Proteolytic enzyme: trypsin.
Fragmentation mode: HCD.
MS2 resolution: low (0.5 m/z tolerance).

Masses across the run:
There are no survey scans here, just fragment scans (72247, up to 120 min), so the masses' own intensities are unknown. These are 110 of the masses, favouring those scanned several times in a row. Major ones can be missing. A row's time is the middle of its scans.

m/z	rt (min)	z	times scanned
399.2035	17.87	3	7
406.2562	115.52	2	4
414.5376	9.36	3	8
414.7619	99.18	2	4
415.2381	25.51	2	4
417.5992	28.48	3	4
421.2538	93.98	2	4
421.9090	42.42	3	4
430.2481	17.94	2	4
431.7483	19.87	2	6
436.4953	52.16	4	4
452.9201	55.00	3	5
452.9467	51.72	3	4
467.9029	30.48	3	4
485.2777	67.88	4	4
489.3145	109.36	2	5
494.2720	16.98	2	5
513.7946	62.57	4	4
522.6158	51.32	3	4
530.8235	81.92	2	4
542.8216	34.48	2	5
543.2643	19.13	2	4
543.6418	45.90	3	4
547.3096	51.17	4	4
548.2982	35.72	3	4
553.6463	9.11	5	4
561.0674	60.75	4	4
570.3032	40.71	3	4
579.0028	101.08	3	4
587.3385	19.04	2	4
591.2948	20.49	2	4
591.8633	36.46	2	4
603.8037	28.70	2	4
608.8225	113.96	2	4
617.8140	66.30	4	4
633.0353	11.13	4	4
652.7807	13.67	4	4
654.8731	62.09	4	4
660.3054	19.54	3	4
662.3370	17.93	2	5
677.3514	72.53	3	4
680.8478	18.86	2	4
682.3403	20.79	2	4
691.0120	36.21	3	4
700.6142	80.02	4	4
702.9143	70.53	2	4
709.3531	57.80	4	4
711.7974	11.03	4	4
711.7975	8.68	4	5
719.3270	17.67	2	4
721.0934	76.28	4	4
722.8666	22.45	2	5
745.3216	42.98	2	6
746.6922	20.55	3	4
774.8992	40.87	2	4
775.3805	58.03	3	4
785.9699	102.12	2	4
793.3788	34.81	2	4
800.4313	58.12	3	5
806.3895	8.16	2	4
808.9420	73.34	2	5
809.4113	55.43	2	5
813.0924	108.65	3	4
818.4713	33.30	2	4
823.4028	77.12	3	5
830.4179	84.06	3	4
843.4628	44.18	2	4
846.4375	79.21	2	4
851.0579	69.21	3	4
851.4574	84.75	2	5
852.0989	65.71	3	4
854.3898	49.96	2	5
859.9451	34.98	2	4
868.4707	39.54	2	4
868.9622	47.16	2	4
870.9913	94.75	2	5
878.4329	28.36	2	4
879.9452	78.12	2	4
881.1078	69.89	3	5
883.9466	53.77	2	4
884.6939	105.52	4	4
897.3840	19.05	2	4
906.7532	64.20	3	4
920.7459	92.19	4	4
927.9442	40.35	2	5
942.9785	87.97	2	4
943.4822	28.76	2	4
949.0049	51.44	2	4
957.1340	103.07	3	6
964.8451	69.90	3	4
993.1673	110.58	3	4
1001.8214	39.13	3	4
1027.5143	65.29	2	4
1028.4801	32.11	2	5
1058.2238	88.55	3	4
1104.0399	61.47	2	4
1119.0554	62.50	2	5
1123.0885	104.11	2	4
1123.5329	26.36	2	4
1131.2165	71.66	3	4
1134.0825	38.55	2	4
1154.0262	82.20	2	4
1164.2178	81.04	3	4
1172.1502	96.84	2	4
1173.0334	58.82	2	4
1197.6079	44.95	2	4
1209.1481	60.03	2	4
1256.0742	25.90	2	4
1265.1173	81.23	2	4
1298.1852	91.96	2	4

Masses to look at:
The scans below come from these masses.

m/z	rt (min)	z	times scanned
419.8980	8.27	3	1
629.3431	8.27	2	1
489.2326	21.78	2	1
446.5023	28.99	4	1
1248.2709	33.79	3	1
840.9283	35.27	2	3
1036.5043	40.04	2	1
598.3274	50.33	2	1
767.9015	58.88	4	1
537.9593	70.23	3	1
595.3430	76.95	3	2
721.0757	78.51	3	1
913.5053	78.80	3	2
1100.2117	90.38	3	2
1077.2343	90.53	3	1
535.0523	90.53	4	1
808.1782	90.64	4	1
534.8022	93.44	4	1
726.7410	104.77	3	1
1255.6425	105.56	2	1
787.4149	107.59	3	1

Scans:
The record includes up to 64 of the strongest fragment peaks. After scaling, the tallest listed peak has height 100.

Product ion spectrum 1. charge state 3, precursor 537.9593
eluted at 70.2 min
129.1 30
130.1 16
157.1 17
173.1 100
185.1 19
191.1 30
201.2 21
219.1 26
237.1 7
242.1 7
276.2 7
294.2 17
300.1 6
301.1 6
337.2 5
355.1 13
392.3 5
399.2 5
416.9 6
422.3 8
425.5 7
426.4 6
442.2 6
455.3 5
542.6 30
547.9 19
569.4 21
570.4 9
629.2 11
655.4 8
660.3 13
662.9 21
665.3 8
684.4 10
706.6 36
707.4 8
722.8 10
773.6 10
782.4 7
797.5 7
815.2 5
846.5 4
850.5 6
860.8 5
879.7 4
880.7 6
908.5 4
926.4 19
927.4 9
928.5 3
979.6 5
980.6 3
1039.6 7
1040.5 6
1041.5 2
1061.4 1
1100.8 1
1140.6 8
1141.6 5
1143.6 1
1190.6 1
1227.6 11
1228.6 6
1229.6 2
Marked peaks:
422.3 y3+
569.4 y4+
797.5 y6+
926.4 y7+
1039.6 y8+
1140.6 y9+
1227.6 y10+
662.9 y11++
706.6 y12++
201.2 b2+
815.2 b8+
1190.6 b11+
129.1 y1-H2O+
908.5 y7-H2O+
660.3 b12-H2O++
173.1 a2+
570.4 y4+ 13C
927.4 y7+ 13C
1141.6 y9+ 13C
1228.6 y10+ 13C
Possible identities:
#1 SISPSTIEEVFFKK (strong)

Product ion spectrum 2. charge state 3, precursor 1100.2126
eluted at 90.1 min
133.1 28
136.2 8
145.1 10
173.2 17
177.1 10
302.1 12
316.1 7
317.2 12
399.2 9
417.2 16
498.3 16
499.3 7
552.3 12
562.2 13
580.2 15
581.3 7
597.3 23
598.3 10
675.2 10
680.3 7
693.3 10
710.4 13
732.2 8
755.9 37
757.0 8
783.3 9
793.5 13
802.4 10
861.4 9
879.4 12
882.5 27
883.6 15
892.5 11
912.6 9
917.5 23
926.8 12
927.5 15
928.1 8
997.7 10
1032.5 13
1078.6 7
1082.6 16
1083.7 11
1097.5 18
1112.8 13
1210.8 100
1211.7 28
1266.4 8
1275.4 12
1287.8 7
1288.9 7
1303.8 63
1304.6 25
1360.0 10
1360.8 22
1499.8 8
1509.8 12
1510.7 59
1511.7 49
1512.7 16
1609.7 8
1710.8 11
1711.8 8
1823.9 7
Marked peaks:
802.4 y7+
917.5 y8+
1032.5 y9+
1510.7 y13+
755.9 y13++
1609.7 y14+
1710.8 y15+
1823.9 y16+
912.6 y16++
997.7 y18++
1112.8 y20++
1210.8 y22++
1275.4 y23++
1303.8 y24++
1360.0 y25++
173.2 b2+
417.2 b4+
580.2 b5+
693.3 b6+
879.4 b8+
399.2 b4-H2O+
562.2 b5-H2O+
675.2 b6-H2O+
732.2 b7-H2O+
861.4 b8-H2O+
145.1 a2+
136.2 immonium Y
581.3 b5+ 13C
1511.7 y13+ 13C
1711.8 y15+ 13C
Possible identities:
#1 TAEDYLGEPVTEAVITVPAYFN[Deamidated]DAQRQATK (very strong)

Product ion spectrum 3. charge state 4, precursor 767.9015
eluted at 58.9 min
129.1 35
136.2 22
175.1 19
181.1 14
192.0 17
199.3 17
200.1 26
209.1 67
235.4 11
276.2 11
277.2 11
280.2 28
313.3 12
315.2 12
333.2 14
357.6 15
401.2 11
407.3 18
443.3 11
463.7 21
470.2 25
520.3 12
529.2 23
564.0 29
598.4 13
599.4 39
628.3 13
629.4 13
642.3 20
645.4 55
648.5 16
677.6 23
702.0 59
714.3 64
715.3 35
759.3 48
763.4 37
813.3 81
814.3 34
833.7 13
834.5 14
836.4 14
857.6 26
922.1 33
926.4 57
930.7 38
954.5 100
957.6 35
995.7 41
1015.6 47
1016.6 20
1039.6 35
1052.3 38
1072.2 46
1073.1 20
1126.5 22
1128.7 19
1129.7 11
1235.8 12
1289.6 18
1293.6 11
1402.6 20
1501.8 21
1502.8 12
Marked peaks:
175.1 y1+
333.2 y3+
470.2 y4+
599.4 y5+
714.3 y6+
357.6 y6++
813.3 y7+
407.3 y7++
926.4 y8+
463.7 y8++
1039.6 y9+
520.3 y9++
648.5 y17+++
930.7 y24+++
954.5 y25+++
209.1 b2+
280.2 b3+
1126.5 b10+
564.0 b10++
1289.6 b11+
645.4 b11++
1402.6 b12+
702.0 b12++
1501.8 b13+
1015.6 b18++
677.6 b18+++
1072.2 b19++
1128.7 b20++
1235.8 b22++
315.2 y3-H2O+
181.1 a2+
763.4 parent-H2O++++
136.2 immonium Y
715.3 y6+ 13C
814.3 y7+ 13C
1502.8 b13+ 13C
Possible identities:
#1 AHALFTRDVDYIVKDGEVIIVDEHTGR (very strong)

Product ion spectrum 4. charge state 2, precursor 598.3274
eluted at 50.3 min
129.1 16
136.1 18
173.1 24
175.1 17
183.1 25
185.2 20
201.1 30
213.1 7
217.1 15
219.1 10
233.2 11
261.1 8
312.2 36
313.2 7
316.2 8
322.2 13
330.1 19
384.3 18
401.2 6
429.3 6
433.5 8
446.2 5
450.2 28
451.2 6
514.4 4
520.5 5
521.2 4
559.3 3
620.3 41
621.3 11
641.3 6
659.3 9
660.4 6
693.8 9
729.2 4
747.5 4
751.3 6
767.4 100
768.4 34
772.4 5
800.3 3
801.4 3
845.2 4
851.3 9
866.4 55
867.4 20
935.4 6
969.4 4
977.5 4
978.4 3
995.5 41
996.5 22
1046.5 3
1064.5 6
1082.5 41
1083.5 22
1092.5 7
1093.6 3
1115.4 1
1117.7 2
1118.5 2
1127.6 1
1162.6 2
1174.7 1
Marked peaks:
175.1 y1+
322.2 y2+
450.2 y3+
620.3 y4+
767.4 y5+
384.3 y5++
866.4 y6+
995.5 y7+
1082.5 y8+
201.1 b2+
330.1 b3+
429.3 b4+
977.5 y7-H2O+
1064.5 y8-H2O+
183.1 b2-H2O+
312.2 b3-H2O+
173.1 a2+
401.2 a4+
451.2 y3+ 13C
621.3 y4+ 13C
768.4 y5+ 13C
867.4 y6+ 13C
996.5 y7+ 13C
1083.5 y8+ 13C
Possible identities:
#1 LSEVFK[Acetyl]QFR (strong)

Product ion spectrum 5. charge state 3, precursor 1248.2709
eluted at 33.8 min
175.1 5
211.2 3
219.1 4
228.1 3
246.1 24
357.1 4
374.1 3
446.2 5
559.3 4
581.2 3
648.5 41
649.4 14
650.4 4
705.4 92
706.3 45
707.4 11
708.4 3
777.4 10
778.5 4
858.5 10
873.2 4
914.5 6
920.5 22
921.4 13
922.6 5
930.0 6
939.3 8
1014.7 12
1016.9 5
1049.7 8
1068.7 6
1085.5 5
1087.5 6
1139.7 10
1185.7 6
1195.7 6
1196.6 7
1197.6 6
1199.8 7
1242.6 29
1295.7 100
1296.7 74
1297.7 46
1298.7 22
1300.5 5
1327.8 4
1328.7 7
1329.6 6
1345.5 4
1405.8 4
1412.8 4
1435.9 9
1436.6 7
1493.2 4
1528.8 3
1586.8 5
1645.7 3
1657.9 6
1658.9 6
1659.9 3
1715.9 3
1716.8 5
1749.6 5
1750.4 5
Marked peaks:
175.1 y1+
246.1 y2+
581.2 y5+
1645.7 y14+
1014.7 y18++
1435.9 y25++
1493.2 y26++
1528.8 y27++
1139.7 b11+
1196.6 b12+
1715.9 b16+
858.5 b16++
1049.7 b20++
1749.6 b32++
1328.7 y12-NH3+
1242.6 parent-H2O+++
1197.6 b12+ 13C
1329.6 y12-NH3+ 13C
Possible identities:
#1 SGQAETLADHEGRHLLPSVVHYQQQGHSVGYDAR (strong)

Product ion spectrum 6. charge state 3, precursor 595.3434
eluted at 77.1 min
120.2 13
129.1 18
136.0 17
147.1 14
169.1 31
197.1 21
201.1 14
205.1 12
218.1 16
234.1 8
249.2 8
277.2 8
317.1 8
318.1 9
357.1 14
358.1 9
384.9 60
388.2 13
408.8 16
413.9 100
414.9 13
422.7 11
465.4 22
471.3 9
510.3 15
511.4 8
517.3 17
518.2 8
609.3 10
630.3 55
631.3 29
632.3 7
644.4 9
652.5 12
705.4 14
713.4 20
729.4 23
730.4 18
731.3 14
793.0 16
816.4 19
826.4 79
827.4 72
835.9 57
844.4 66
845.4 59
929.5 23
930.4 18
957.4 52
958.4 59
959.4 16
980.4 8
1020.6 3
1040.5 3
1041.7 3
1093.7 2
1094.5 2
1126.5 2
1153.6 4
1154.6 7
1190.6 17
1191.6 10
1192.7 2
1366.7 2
Marked peaks:
147.1 y1+
218.1 y2+
317.1 y3+
388.2 y4+
517.3 y5+
630.3 y6+
729.4 y7+
826.4 y8+
413.9 y8++
835.9 y15++
201.1 b2+
713.4 b6+
357.1 b6++
844.4 b7+
422.7 b7++
957.4 b8+
1153.6 b10+
129.1 y1-H2O+
816.4 a7+
518.2 y5+ 13C
631.3 y6+ 13C
Possible identities:
#1 ISNIREMLPVLEAVAK picked at isotope +1 (strong)

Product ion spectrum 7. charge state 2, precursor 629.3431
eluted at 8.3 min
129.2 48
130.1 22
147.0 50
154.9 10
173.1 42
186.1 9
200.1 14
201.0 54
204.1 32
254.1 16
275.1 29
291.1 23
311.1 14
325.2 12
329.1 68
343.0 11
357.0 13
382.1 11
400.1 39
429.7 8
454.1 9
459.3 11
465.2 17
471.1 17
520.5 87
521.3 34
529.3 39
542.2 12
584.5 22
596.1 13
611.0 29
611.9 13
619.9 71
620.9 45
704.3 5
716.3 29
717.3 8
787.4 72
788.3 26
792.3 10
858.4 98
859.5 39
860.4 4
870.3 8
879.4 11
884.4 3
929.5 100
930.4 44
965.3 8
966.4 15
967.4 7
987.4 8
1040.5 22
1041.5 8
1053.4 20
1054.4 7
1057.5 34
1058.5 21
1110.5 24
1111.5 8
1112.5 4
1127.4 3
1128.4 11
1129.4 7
Marked peaks:
147.0 y1+
275.1 y2+
459.3 y4+
716.3 y6+
787.4 y7+
858.4 y8+
429.7 y8++
929.5 y9+
465.2 y9++
1057.5 y10+
529.3 y10++
201.0 b2+
329.1 b3+
400.1 b4+
471.1 b5+
542.2 b6+
870.3 b9+
1111.5 b11+
1040.5 y10-NH3+
311.1 b3-H2O+
382.1 b4-H2O+
454.1 b5-NH3+
965.3 b10-H2O+
966.4 b10-NH3+
173.1 a2+
717.3 y6+ 13C
788.3 y7+ 13C
859.5 y8+ 13C
930.4 y9+ 13C
967.4 b10-NH3+ 13C
1041.5 y10-NH3+ 13C
1058.5 y10+ 13C
1112.5 b11+ 13C
Possible identities:
#1 AEQAAAEQALKK (very strong)

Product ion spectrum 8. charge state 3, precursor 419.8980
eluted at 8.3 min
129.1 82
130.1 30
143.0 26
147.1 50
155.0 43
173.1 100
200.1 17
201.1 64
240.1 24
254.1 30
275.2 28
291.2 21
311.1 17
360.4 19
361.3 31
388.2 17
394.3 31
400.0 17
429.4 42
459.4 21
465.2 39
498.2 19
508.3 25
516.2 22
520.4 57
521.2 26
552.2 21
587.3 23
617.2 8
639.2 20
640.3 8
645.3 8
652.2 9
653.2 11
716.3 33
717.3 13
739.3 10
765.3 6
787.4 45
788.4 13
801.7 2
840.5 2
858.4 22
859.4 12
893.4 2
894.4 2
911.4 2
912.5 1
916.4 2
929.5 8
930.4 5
The same neutral mass as scan 7, at another charge and at about the same time. Shared peaks include scan 7's y2+, y4+, y6+, y7+, y8+, y8++, y9+ and y9++.
Marked peaks:
147.1 y1+
275.2 y2+
388.2 y3+
459.4 y4+
587.3 y5+
716.3 y6+
787.4 y7+
394.3 y7++
858.4 y8+
429.4 y8++
929.5 y9+
465.2 y9++
201.1 b2+
129.1 y1-H2O+
311.1 b3-H2O+
653.2 b7-H2O+
173.1 a2+
400.0 b4+ or b8++
717.3 y6+ 13C
788.4 y7+ 13C
859.4 y8+ 13C
930.4 y9+ 13C
Possible identities:
#1 AEQAAAEQALKK (very strong)

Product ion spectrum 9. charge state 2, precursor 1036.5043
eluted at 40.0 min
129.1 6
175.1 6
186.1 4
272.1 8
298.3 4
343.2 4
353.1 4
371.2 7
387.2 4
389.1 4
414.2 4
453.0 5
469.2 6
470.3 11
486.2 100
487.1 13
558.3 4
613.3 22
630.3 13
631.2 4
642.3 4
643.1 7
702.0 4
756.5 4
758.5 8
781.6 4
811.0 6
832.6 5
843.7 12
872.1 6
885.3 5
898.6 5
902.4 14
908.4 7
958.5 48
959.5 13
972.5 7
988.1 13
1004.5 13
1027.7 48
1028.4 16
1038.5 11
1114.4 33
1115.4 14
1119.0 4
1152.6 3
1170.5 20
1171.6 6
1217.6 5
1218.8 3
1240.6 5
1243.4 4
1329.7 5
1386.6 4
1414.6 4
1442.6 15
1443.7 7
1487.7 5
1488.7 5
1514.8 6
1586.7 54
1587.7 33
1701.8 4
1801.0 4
Marked peaks:
630.3 y6+
958.5 y9+
1170.5 y11+
1386.6 y13+
1586.7 y15+
1701.8 y16+
1801.0 y17+
272.1 b2+
371.2 b3+
486.2 b4+
902.4 b8+
1114.4 b10+
1329.7 b12+
1442.6 b13+
613.3 y6-NH3+
1152.6 y11-H2O+
353.1 b3-H2O+
469.2 b4-NH3+
885.3 b8-NH3+
129.1 a1+
343.2 a3+
1414.6 a13+
1027.7 parent-H2O++
1028.4 parent-NH3++
487.1 b4+ 13C
631.2 y6+ 13C
959.5 y9+ 13C
1115.4 b10+ 13C
1171.6 y11+ 13C
1443.7 b13+ 13C
1587.7 y15+ 13C
Possible identities:
#1 RDVN[Deamidated]TVSEPDSQIPPGFRG (strong)

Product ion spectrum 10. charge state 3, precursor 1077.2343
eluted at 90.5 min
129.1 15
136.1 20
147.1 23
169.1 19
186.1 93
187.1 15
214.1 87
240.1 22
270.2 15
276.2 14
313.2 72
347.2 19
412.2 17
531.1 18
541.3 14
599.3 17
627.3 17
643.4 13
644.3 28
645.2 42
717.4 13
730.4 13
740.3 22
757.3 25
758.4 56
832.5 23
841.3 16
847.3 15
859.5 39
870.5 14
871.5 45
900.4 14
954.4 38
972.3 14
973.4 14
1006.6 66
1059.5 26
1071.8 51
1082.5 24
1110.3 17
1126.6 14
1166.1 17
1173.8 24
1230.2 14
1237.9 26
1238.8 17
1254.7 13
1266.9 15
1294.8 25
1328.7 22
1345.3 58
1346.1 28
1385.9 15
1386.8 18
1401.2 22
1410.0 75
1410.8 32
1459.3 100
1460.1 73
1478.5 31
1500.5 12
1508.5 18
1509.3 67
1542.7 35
Marked peaks:
147.1 y1+
276.2 y2+
347.2 y3+
900.4 y9+
832.5 y15++
740.3 y20+++
1173.8 y21++
1294.8 y23++
1345.3 y24++
1410.0 y25++
1459.3 y26++
1006.6 y27+++
214.1 b2+
313.2 b3+
412.2 b4+
541.3 b5+
1385.9 b25++
1542.7 b28++
129.1 y1-H2O+
186.1 a2+
717.4 y13++ or b13-H2O++
Possible identities:
#1 NVVVETLEQLGIRDMVFTREPGGTQLAEK (very strong)

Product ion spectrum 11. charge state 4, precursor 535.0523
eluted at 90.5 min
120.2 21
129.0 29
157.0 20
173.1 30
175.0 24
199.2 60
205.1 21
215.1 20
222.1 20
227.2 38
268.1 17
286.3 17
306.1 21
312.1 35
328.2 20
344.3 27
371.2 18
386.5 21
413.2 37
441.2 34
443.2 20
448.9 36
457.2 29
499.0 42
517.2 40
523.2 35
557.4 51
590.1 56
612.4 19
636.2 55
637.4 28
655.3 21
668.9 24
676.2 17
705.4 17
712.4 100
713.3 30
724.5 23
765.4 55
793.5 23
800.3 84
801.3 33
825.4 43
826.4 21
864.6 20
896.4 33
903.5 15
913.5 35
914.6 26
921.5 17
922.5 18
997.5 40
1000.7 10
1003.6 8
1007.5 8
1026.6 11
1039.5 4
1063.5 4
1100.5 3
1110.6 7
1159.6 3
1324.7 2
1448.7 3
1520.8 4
Marked peaks:
175.0 y1+
312.1 y2+
441.2 y3+
655.3 y5+
328.2 y5++
712.4 y6+
825.4 y7+
413.2 y7++
896.4 y8+
448.9 y8++
997.5 y9+
1110.6 y10+
371.2 y10+++
668.9 y12++
590.1 b6+
344.3 b7++
800.3 b8+
913.5 b9+
457.2 b9++
1026.6 b10+
157.0 y1-H2O+ or y2++
713.3 y6+ 13C
801.3 b8+ 13C
826.4 y7+ 13C
914.6 b9+ 13C
Possible identities:
#1 SAN[Deamidated]KGMPILLLTALGTIEHR picked at isotope +1 (strong)

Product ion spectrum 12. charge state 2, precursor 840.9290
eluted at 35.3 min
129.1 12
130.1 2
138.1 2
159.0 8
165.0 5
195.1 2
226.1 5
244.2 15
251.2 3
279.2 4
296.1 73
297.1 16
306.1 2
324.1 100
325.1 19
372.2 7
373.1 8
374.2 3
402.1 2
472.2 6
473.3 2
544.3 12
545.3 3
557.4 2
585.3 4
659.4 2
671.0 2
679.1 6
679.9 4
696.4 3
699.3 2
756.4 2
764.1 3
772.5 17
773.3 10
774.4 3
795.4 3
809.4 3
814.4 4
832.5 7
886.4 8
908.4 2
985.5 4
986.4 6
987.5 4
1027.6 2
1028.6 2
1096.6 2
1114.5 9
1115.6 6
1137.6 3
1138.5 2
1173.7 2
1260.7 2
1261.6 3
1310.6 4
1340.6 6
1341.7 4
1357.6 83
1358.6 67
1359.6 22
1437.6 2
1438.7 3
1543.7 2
Marked peaks: none
Possible identities: none found

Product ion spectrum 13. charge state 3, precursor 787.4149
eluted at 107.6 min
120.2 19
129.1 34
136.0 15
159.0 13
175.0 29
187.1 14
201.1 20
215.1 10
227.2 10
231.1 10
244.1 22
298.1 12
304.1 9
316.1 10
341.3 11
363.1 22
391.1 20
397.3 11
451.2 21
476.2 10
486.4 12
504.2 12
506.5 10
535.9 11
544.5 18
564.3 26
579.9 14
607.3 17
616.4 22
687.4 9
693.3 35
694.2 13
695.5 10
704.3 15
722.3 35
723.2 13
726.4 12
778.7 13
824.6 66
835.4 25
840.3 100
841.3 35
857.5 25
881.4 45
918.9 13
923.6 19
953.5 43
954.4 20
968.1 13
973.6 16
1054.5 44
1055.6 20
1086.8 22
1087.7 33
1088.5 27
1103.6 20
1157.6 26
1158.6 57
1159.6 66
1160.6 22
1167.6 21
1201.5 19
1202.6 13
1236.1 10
Marked peaks:
175.0 y1+
304.1 y2+
451.2 y3+
564.3 y4+
693.3 y5+
840.3 y6+
953.5 y7+
1054.5 y8+
1201.5 y9+
341.3 b3+
616.4 b6+
687.4 b7+
973.6 b11+
1159.6 b13+
704.3 b15++
726.4 b8-H2O+
535.9 b12-H2O++
841.3 y6+ 13C
954.4 y7+ 13C
1055.6 y8+ 13C
1160.6 b13+ 13C
1202.6 y9+ 13C
Possible identities:
#1 KVIAGFAGGTADAFTLFELFER (very strong)

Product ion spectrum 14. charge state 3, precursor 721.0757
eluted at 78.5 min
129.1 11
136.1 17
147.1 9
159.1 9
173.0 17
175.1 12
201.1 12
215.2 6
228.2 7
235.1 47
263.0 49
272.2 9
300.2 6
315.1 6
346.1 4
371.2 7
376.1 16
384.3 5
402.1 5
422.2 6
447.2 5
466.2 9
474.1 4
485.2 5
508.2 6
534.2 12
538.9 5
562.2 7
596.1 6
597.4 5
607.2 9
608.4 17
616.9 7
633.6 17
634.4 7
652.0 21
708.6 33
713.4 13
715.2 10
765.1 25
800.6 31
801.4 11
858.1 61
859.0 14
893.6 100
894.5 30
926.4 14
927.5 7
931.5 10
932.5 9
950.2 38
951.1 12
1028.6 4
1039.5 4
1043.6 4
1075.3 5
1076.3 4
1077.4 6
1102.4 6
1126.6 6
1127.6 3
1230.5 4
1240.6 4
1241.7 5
Marked peaks:
175.1 y1+
508.2 y4+
607.2 y5+
931.5 y8+
466.2 y8++
608.4 y10++
652.0 y11++
708.6 y12++
765.1 y13++
800.6 y14++
858.1 y15++
893.6 y16++
950.2 y17++
263.0 b2+
376.1 b3+
447.2 b4+
562.2 b5+
1230.5 b11+
235.1 a2+
534.2 y14+++ or a5+
715.2 parent-H2O+++
136.1 immonium Y
Possible identities:
#1 DFIADAILSRKPQVVGIYR (very strong)

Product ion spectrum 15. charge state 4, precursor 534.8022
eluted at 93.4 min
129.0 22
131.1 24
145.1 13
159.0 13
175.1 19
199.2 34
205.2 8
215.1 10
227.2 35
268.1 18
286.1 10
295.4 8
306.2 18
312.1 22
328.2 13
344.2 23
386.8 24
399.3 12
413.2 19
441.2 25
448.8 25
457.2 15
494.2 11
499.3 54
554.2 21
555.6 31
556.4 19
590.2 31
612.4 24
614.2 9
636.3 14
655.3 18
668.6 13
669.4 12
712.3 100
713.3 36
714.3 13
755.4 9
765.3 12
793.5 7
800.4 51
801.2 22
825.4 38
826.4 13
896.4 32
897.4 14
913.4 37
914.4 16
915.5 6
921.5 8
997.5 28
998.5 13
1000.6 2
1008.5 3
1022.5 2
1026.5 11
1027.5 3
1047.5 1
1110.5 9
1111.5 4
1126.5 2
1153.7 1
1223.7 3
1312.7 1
Marked peaks:
175.1 y1+
312.1 y2+
441.2 y3+
554.2 y4+
655.3 y5+
328.2 y5++
712.3 y6+
825.4 y7+
413.2 y7++
896.4 y8+
997.5 y9+
499.3 y9++
1110.5 y10+
555.6 y10++
1223.7 y11+
159.0 b2+
590.2 b6+
295.4 b6++
344.2 b7++
800.4 b8+
913.4 b9+
457.2 b9++
1026.5 b10+
1008.5 b10-H2O+
131.1 a2+
713.3 y6+ 13C
801.2 b8+ 13C
826.4 y7+ 13C
897.4 y8+ 13C
914.4 b9+ 13C
998.5 y9+ 13C
1027.5 b10+ 13C
1111.5 y10+ 13C
Possible identities:
#1 SAN[Deamidated]KGMPILLLTALGTIEHR (strong)

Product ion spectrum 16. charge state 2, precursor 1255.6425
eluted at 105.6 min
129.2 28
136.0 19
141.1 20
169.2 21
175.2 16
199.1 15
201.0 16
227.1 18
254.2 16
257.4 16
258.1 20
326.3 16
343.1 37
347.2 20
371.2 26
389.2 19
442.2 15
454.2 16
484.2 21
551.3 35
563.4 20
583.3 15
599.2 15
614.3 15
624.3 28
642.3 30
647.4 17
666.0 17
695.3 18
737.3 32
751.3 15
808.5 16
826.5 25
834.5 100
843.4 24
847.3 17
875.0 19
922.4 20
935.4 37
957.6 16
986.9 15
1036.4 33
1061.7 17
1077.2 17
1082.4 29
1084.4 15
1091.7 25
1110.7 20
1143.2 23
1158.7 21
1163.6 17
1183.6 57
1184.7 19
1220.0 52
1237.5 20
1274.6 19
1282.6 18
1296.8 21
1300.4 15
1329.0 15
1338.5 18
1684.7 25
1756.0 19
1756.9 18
Marked peaks:
347.2 y3+
551.3 y5+
737.3 y7+
834.5 y8+
935.4 y9+
1036.4 y10+
1183.6 y11+
1296.8 y12+
1684.7 y16+
843.4 y16++
1220.0 y24++
201.0 b2+
258.1 b3+
371.2 b4+
484.2 b5+
642.3 b7+
826.5 b9+
129.2 y1-H2O+
624.3 b7-H2O+
808.5 b9-H2O+
343.1 a4+
614.3 a7+
1756.0 y17+ or b18-H2O+
1184.7 y11+ 13C
Possible identities:
#1 AEGILGTIAGDDTIFTTPAN[Deamidated]GFTVK (very strong)

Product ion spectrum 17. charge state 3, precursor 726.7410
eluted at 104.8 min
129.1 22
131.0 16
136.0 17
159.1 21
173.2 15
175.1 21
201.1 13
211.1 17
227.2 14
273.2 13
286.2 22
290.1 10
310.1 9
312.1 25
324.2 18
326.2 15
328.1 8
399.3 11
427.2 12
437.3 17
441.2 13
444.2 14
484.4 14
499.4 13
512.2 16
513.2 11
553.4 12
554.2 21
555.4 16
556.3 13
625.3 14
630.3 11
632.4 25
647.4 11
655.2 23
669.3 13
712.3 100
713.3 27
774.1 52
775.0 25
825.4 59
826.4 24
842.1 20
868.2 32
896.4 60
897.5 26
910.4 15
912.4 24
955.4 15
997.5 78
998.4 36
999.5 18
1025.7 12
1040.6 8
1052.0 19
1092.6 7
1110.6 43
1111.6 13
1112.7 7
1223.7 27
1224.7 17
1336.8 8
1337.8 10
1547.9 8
Marked peaks: none
Possible identities: none found

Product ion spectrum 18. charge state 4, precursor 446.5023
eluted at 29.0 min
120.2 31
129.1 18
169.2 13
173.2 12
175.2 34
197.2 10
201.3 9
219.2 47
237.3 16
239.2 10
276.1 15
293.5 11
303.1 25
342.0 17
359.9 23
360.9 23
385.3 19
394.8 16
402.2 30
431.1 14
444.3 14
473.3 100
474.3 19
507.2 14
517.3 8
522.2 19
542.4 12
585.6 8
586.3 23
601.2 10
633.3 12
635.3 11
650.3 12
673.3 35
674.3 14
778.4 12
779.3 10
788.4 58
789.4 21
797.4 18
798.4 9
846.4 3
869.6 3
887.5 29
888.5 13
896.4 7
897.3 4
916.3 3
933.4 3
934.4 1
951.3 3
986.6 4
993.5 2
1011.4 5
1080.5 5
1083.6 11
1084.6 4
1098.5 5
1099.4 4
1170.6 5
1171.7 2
Marked peaks:
175.2 y1+
303.1 y2+
402.2 y3+
473.3 y4+
237.3 y4++
586.3 y5+
673.3 y6+
788.4 y7+
394.8 y7++
887.5 y8+
444.3 y8++
986.6 y9+
1083.6 y10+
542.4 y10++
1170.6 y11+
797.4 b7+
896.4 b8+
219.2 a2+
120.2 immonium F
474.3 y4+ 13C
674.3 y6+ 13C
789.4 y7+ 13C
798.4 b7+ 13C
888.5 y8+ 13C
897.3 b8+ 13C
1084.6 y10+ 13C
1171.7 y11+ 13C
Possible identities:
#1 VFQTHSPVVDSIAVKR (very strong)

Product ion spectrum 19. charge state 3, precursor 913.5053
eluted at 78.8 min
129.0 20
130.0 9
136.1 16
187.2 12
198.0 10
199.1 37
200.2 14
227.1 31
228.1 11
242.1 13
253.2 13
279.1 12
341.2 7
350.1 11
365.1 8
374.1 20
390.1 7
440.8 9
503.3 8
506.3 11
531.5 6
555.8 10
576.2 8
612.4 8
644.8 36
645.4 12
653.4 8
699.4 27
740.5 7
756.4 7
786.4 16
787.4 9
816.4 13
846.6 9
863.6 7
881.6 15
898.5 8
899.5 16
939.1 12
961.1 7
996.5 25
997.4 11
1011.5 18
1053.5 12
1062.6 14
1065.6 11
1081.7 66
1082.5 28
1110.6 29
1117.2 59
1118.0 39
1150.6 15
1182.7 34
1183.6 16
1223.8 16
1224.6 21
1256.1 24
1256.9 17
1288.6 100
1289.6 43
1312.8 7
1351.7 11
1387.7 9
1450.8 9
Marked peaks:
699.4 y6+
786.4 y7+
899.5 y8+
1062.6 y9+
1288.6 y11+
644.8 y11++
1387.7 y12+
1150.6 y21++
653.4 b6+
740.5 b7+
898.5 b9+
1011.5 b10+
1110.6 b11+
555.8 b11++
1223.8 b12+
612.4 b12++
1351.7 b13+
1450.8 b14+
341.2 y6-H2O++
253.2 b2-H2O+
350.1 b3-H2O+ or y6++
506.3 b10++ or y13+++
787.4 y7+ 13C
1289.6 y11+ 13C
Possible identities:
#1 [Formyl]-NKPATLSTGLVIQVPEYLSPGEKIR (moderate)
#2 NKPAT[Formyl]LSTGLVIQVPEYLSPGEKIR (very weak)
Too few site-determining ions to place the modification firmly.

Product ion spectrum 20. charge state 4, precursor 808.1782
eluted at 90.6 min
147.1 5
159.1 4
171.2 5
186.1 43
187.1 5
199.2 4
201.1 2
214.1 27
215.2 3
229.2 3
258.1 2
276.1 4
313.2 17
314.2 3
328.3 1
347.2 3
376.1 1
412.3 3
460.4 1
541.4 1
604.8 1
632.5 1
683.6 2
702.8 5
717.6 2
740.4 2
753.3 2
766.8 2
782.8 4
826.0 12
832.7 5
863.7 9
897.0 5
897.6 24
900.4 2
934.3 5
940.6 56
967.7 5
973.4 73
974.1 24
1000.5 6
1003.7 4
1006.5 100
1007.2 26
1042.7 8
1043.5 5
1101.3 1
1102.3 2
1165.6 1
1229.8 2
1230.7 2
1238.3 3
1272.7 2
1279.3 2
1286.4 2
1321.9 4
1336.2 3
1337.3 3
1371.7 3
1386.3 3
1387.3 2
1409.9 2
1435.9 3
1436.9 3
The same neutral mass as scan 10, in a different charge state and at about the same time. Recurring here: that scan's b5+, y1+, y2+, y3+, y9+, y15++, y25++ and y27+++.
Marked peaks:
147.1 y1+
276.1 y2+
347.2 y3+
900.4 y9+
832.7 y15++
683.6 y18+++
1238.3 y22++
826.0 y22+++
863.7 y23+++
1409.9 y25++
940.6 y25+++
973.4 y26+++
1006.5 y27+++
214.1 b2+
313.2 b3+
412.3 b4+
541.4 b5+
1321.9 b24++
258.1 y2-H2O+
1336.2 y24-H2O++
186.1 a2+
Possible identities:
#1 NVVVETLEQLGIRDMVFTREPGGTQLAEK (very strong)

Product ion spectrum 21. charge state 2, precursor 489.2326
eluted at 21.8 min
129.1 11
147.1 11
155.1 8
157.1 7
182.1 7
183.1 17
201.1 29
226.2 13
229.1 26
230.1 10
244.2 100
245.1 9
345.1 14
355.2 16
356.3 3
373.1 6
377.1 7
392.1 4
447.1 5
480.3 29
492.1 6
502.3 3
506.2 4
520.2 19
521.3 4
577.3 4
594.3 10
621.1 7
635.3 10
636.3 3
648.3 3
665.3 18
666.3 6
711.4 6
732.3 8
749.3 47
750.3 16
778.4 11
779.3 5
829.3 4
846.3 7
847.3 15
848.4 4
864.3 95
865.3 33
Marked peaks:
147.1 y1+
244.2 y2+
373.1 y3+
520.2 y4+
635.3 y5+
749.3 y6+
864.3 y7+
229.1 b2+
129.1 y1-H2O+
226.2 y2-H2O+
355.2 y3-H2O+
502.3 y4-H2O+
732.3 y6-NH3+
846.3 y7-H2O+
847.3 y7-NH3+
201.1 a2+
577.3 a5+
480.3 parent-H2O++
356.3 y3-H2O+ 13C
521.3 y4+ 13C
636.3 y5+ 13C
750.3 y6+ 13C
848.4 y7-NH3+ 13C
865.3 y7+ 13C
Possible identities:
#1 IDNDFEPK (very strong)

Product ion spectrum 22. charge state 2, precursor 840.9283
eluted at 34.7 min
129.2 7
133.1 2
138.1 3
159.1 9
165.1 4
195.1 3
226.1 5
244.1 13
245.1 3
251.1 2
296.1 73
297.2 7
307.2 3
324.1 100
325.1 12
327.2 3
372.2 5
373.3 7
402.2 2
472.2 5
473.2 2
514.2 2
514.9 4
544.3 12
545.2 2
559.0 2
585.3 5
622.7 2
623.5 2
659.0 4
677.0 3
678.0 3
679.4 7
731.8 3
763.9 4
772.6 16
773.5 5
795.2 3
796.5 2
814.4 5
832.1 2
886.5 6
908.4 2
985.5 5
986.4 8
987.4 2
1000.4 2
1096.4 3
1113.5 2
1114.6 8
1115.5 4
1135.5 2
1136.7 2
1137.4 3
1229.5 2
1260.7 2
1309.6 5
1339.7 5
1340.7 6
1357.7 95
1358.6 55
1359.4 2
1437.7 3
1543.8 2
Marked peaks: none
Possible identities: no confident match

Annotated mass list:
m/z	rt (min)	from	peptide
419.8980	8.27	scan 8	AEQAAAEQALKK
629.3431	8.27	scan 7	AEQAAAEQALKK
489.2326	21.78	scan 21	IDNDFEPK
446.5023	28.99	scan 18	VFQTHSPVVDSIAVKR
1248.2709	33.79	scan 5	SGQAETLADHEGRHLLPSVVHYQQQGHSVGYDAR
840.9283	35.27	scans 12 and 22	unknown
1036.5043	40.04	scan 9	RDVN[Deamidated]TVSEPDSQIPPGFRG
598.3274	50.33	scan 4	LSEVFK[Acetyl]QFR
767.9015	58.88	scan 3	AHALFTRDVDYIVKDGEVIIVDEHTGR
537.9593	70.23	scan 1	SISPSTIEEVFFKK
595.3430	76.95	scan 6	ISNIREMLPVLEAVAK picked at isotope +1
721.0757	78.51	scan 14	DFIADAILSRKPQVVGIYR
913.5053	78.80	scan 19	[Formyl]-NKPATLSTGLVIQVPEYLSPGEKIR (uncertain)
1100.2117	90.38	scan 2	TAEDYLGEPVTEAVITVPAYFN[Deamidated]DAQRQATK
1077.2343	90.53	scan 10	NVVVETLEQLGIRDMVFTREPGGTQLAEK
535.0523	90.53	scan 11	SAN[Deamidated]KGMPILLLTALGTIEHR picked at isotope +1
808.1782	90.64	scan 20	NVVVETLEQLGIRDMVFTREPGGTQLAEK
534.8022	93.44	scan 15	SAN[Deamidated]KGMPILLLTALGTIEHR
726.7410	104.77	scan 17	unknown
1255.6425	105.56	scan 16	AEGILGTIAGDDTIFTTPAN[Deamidated]GFTVK
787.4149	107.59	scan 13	KVIAGFAGGTADAFTLFELFER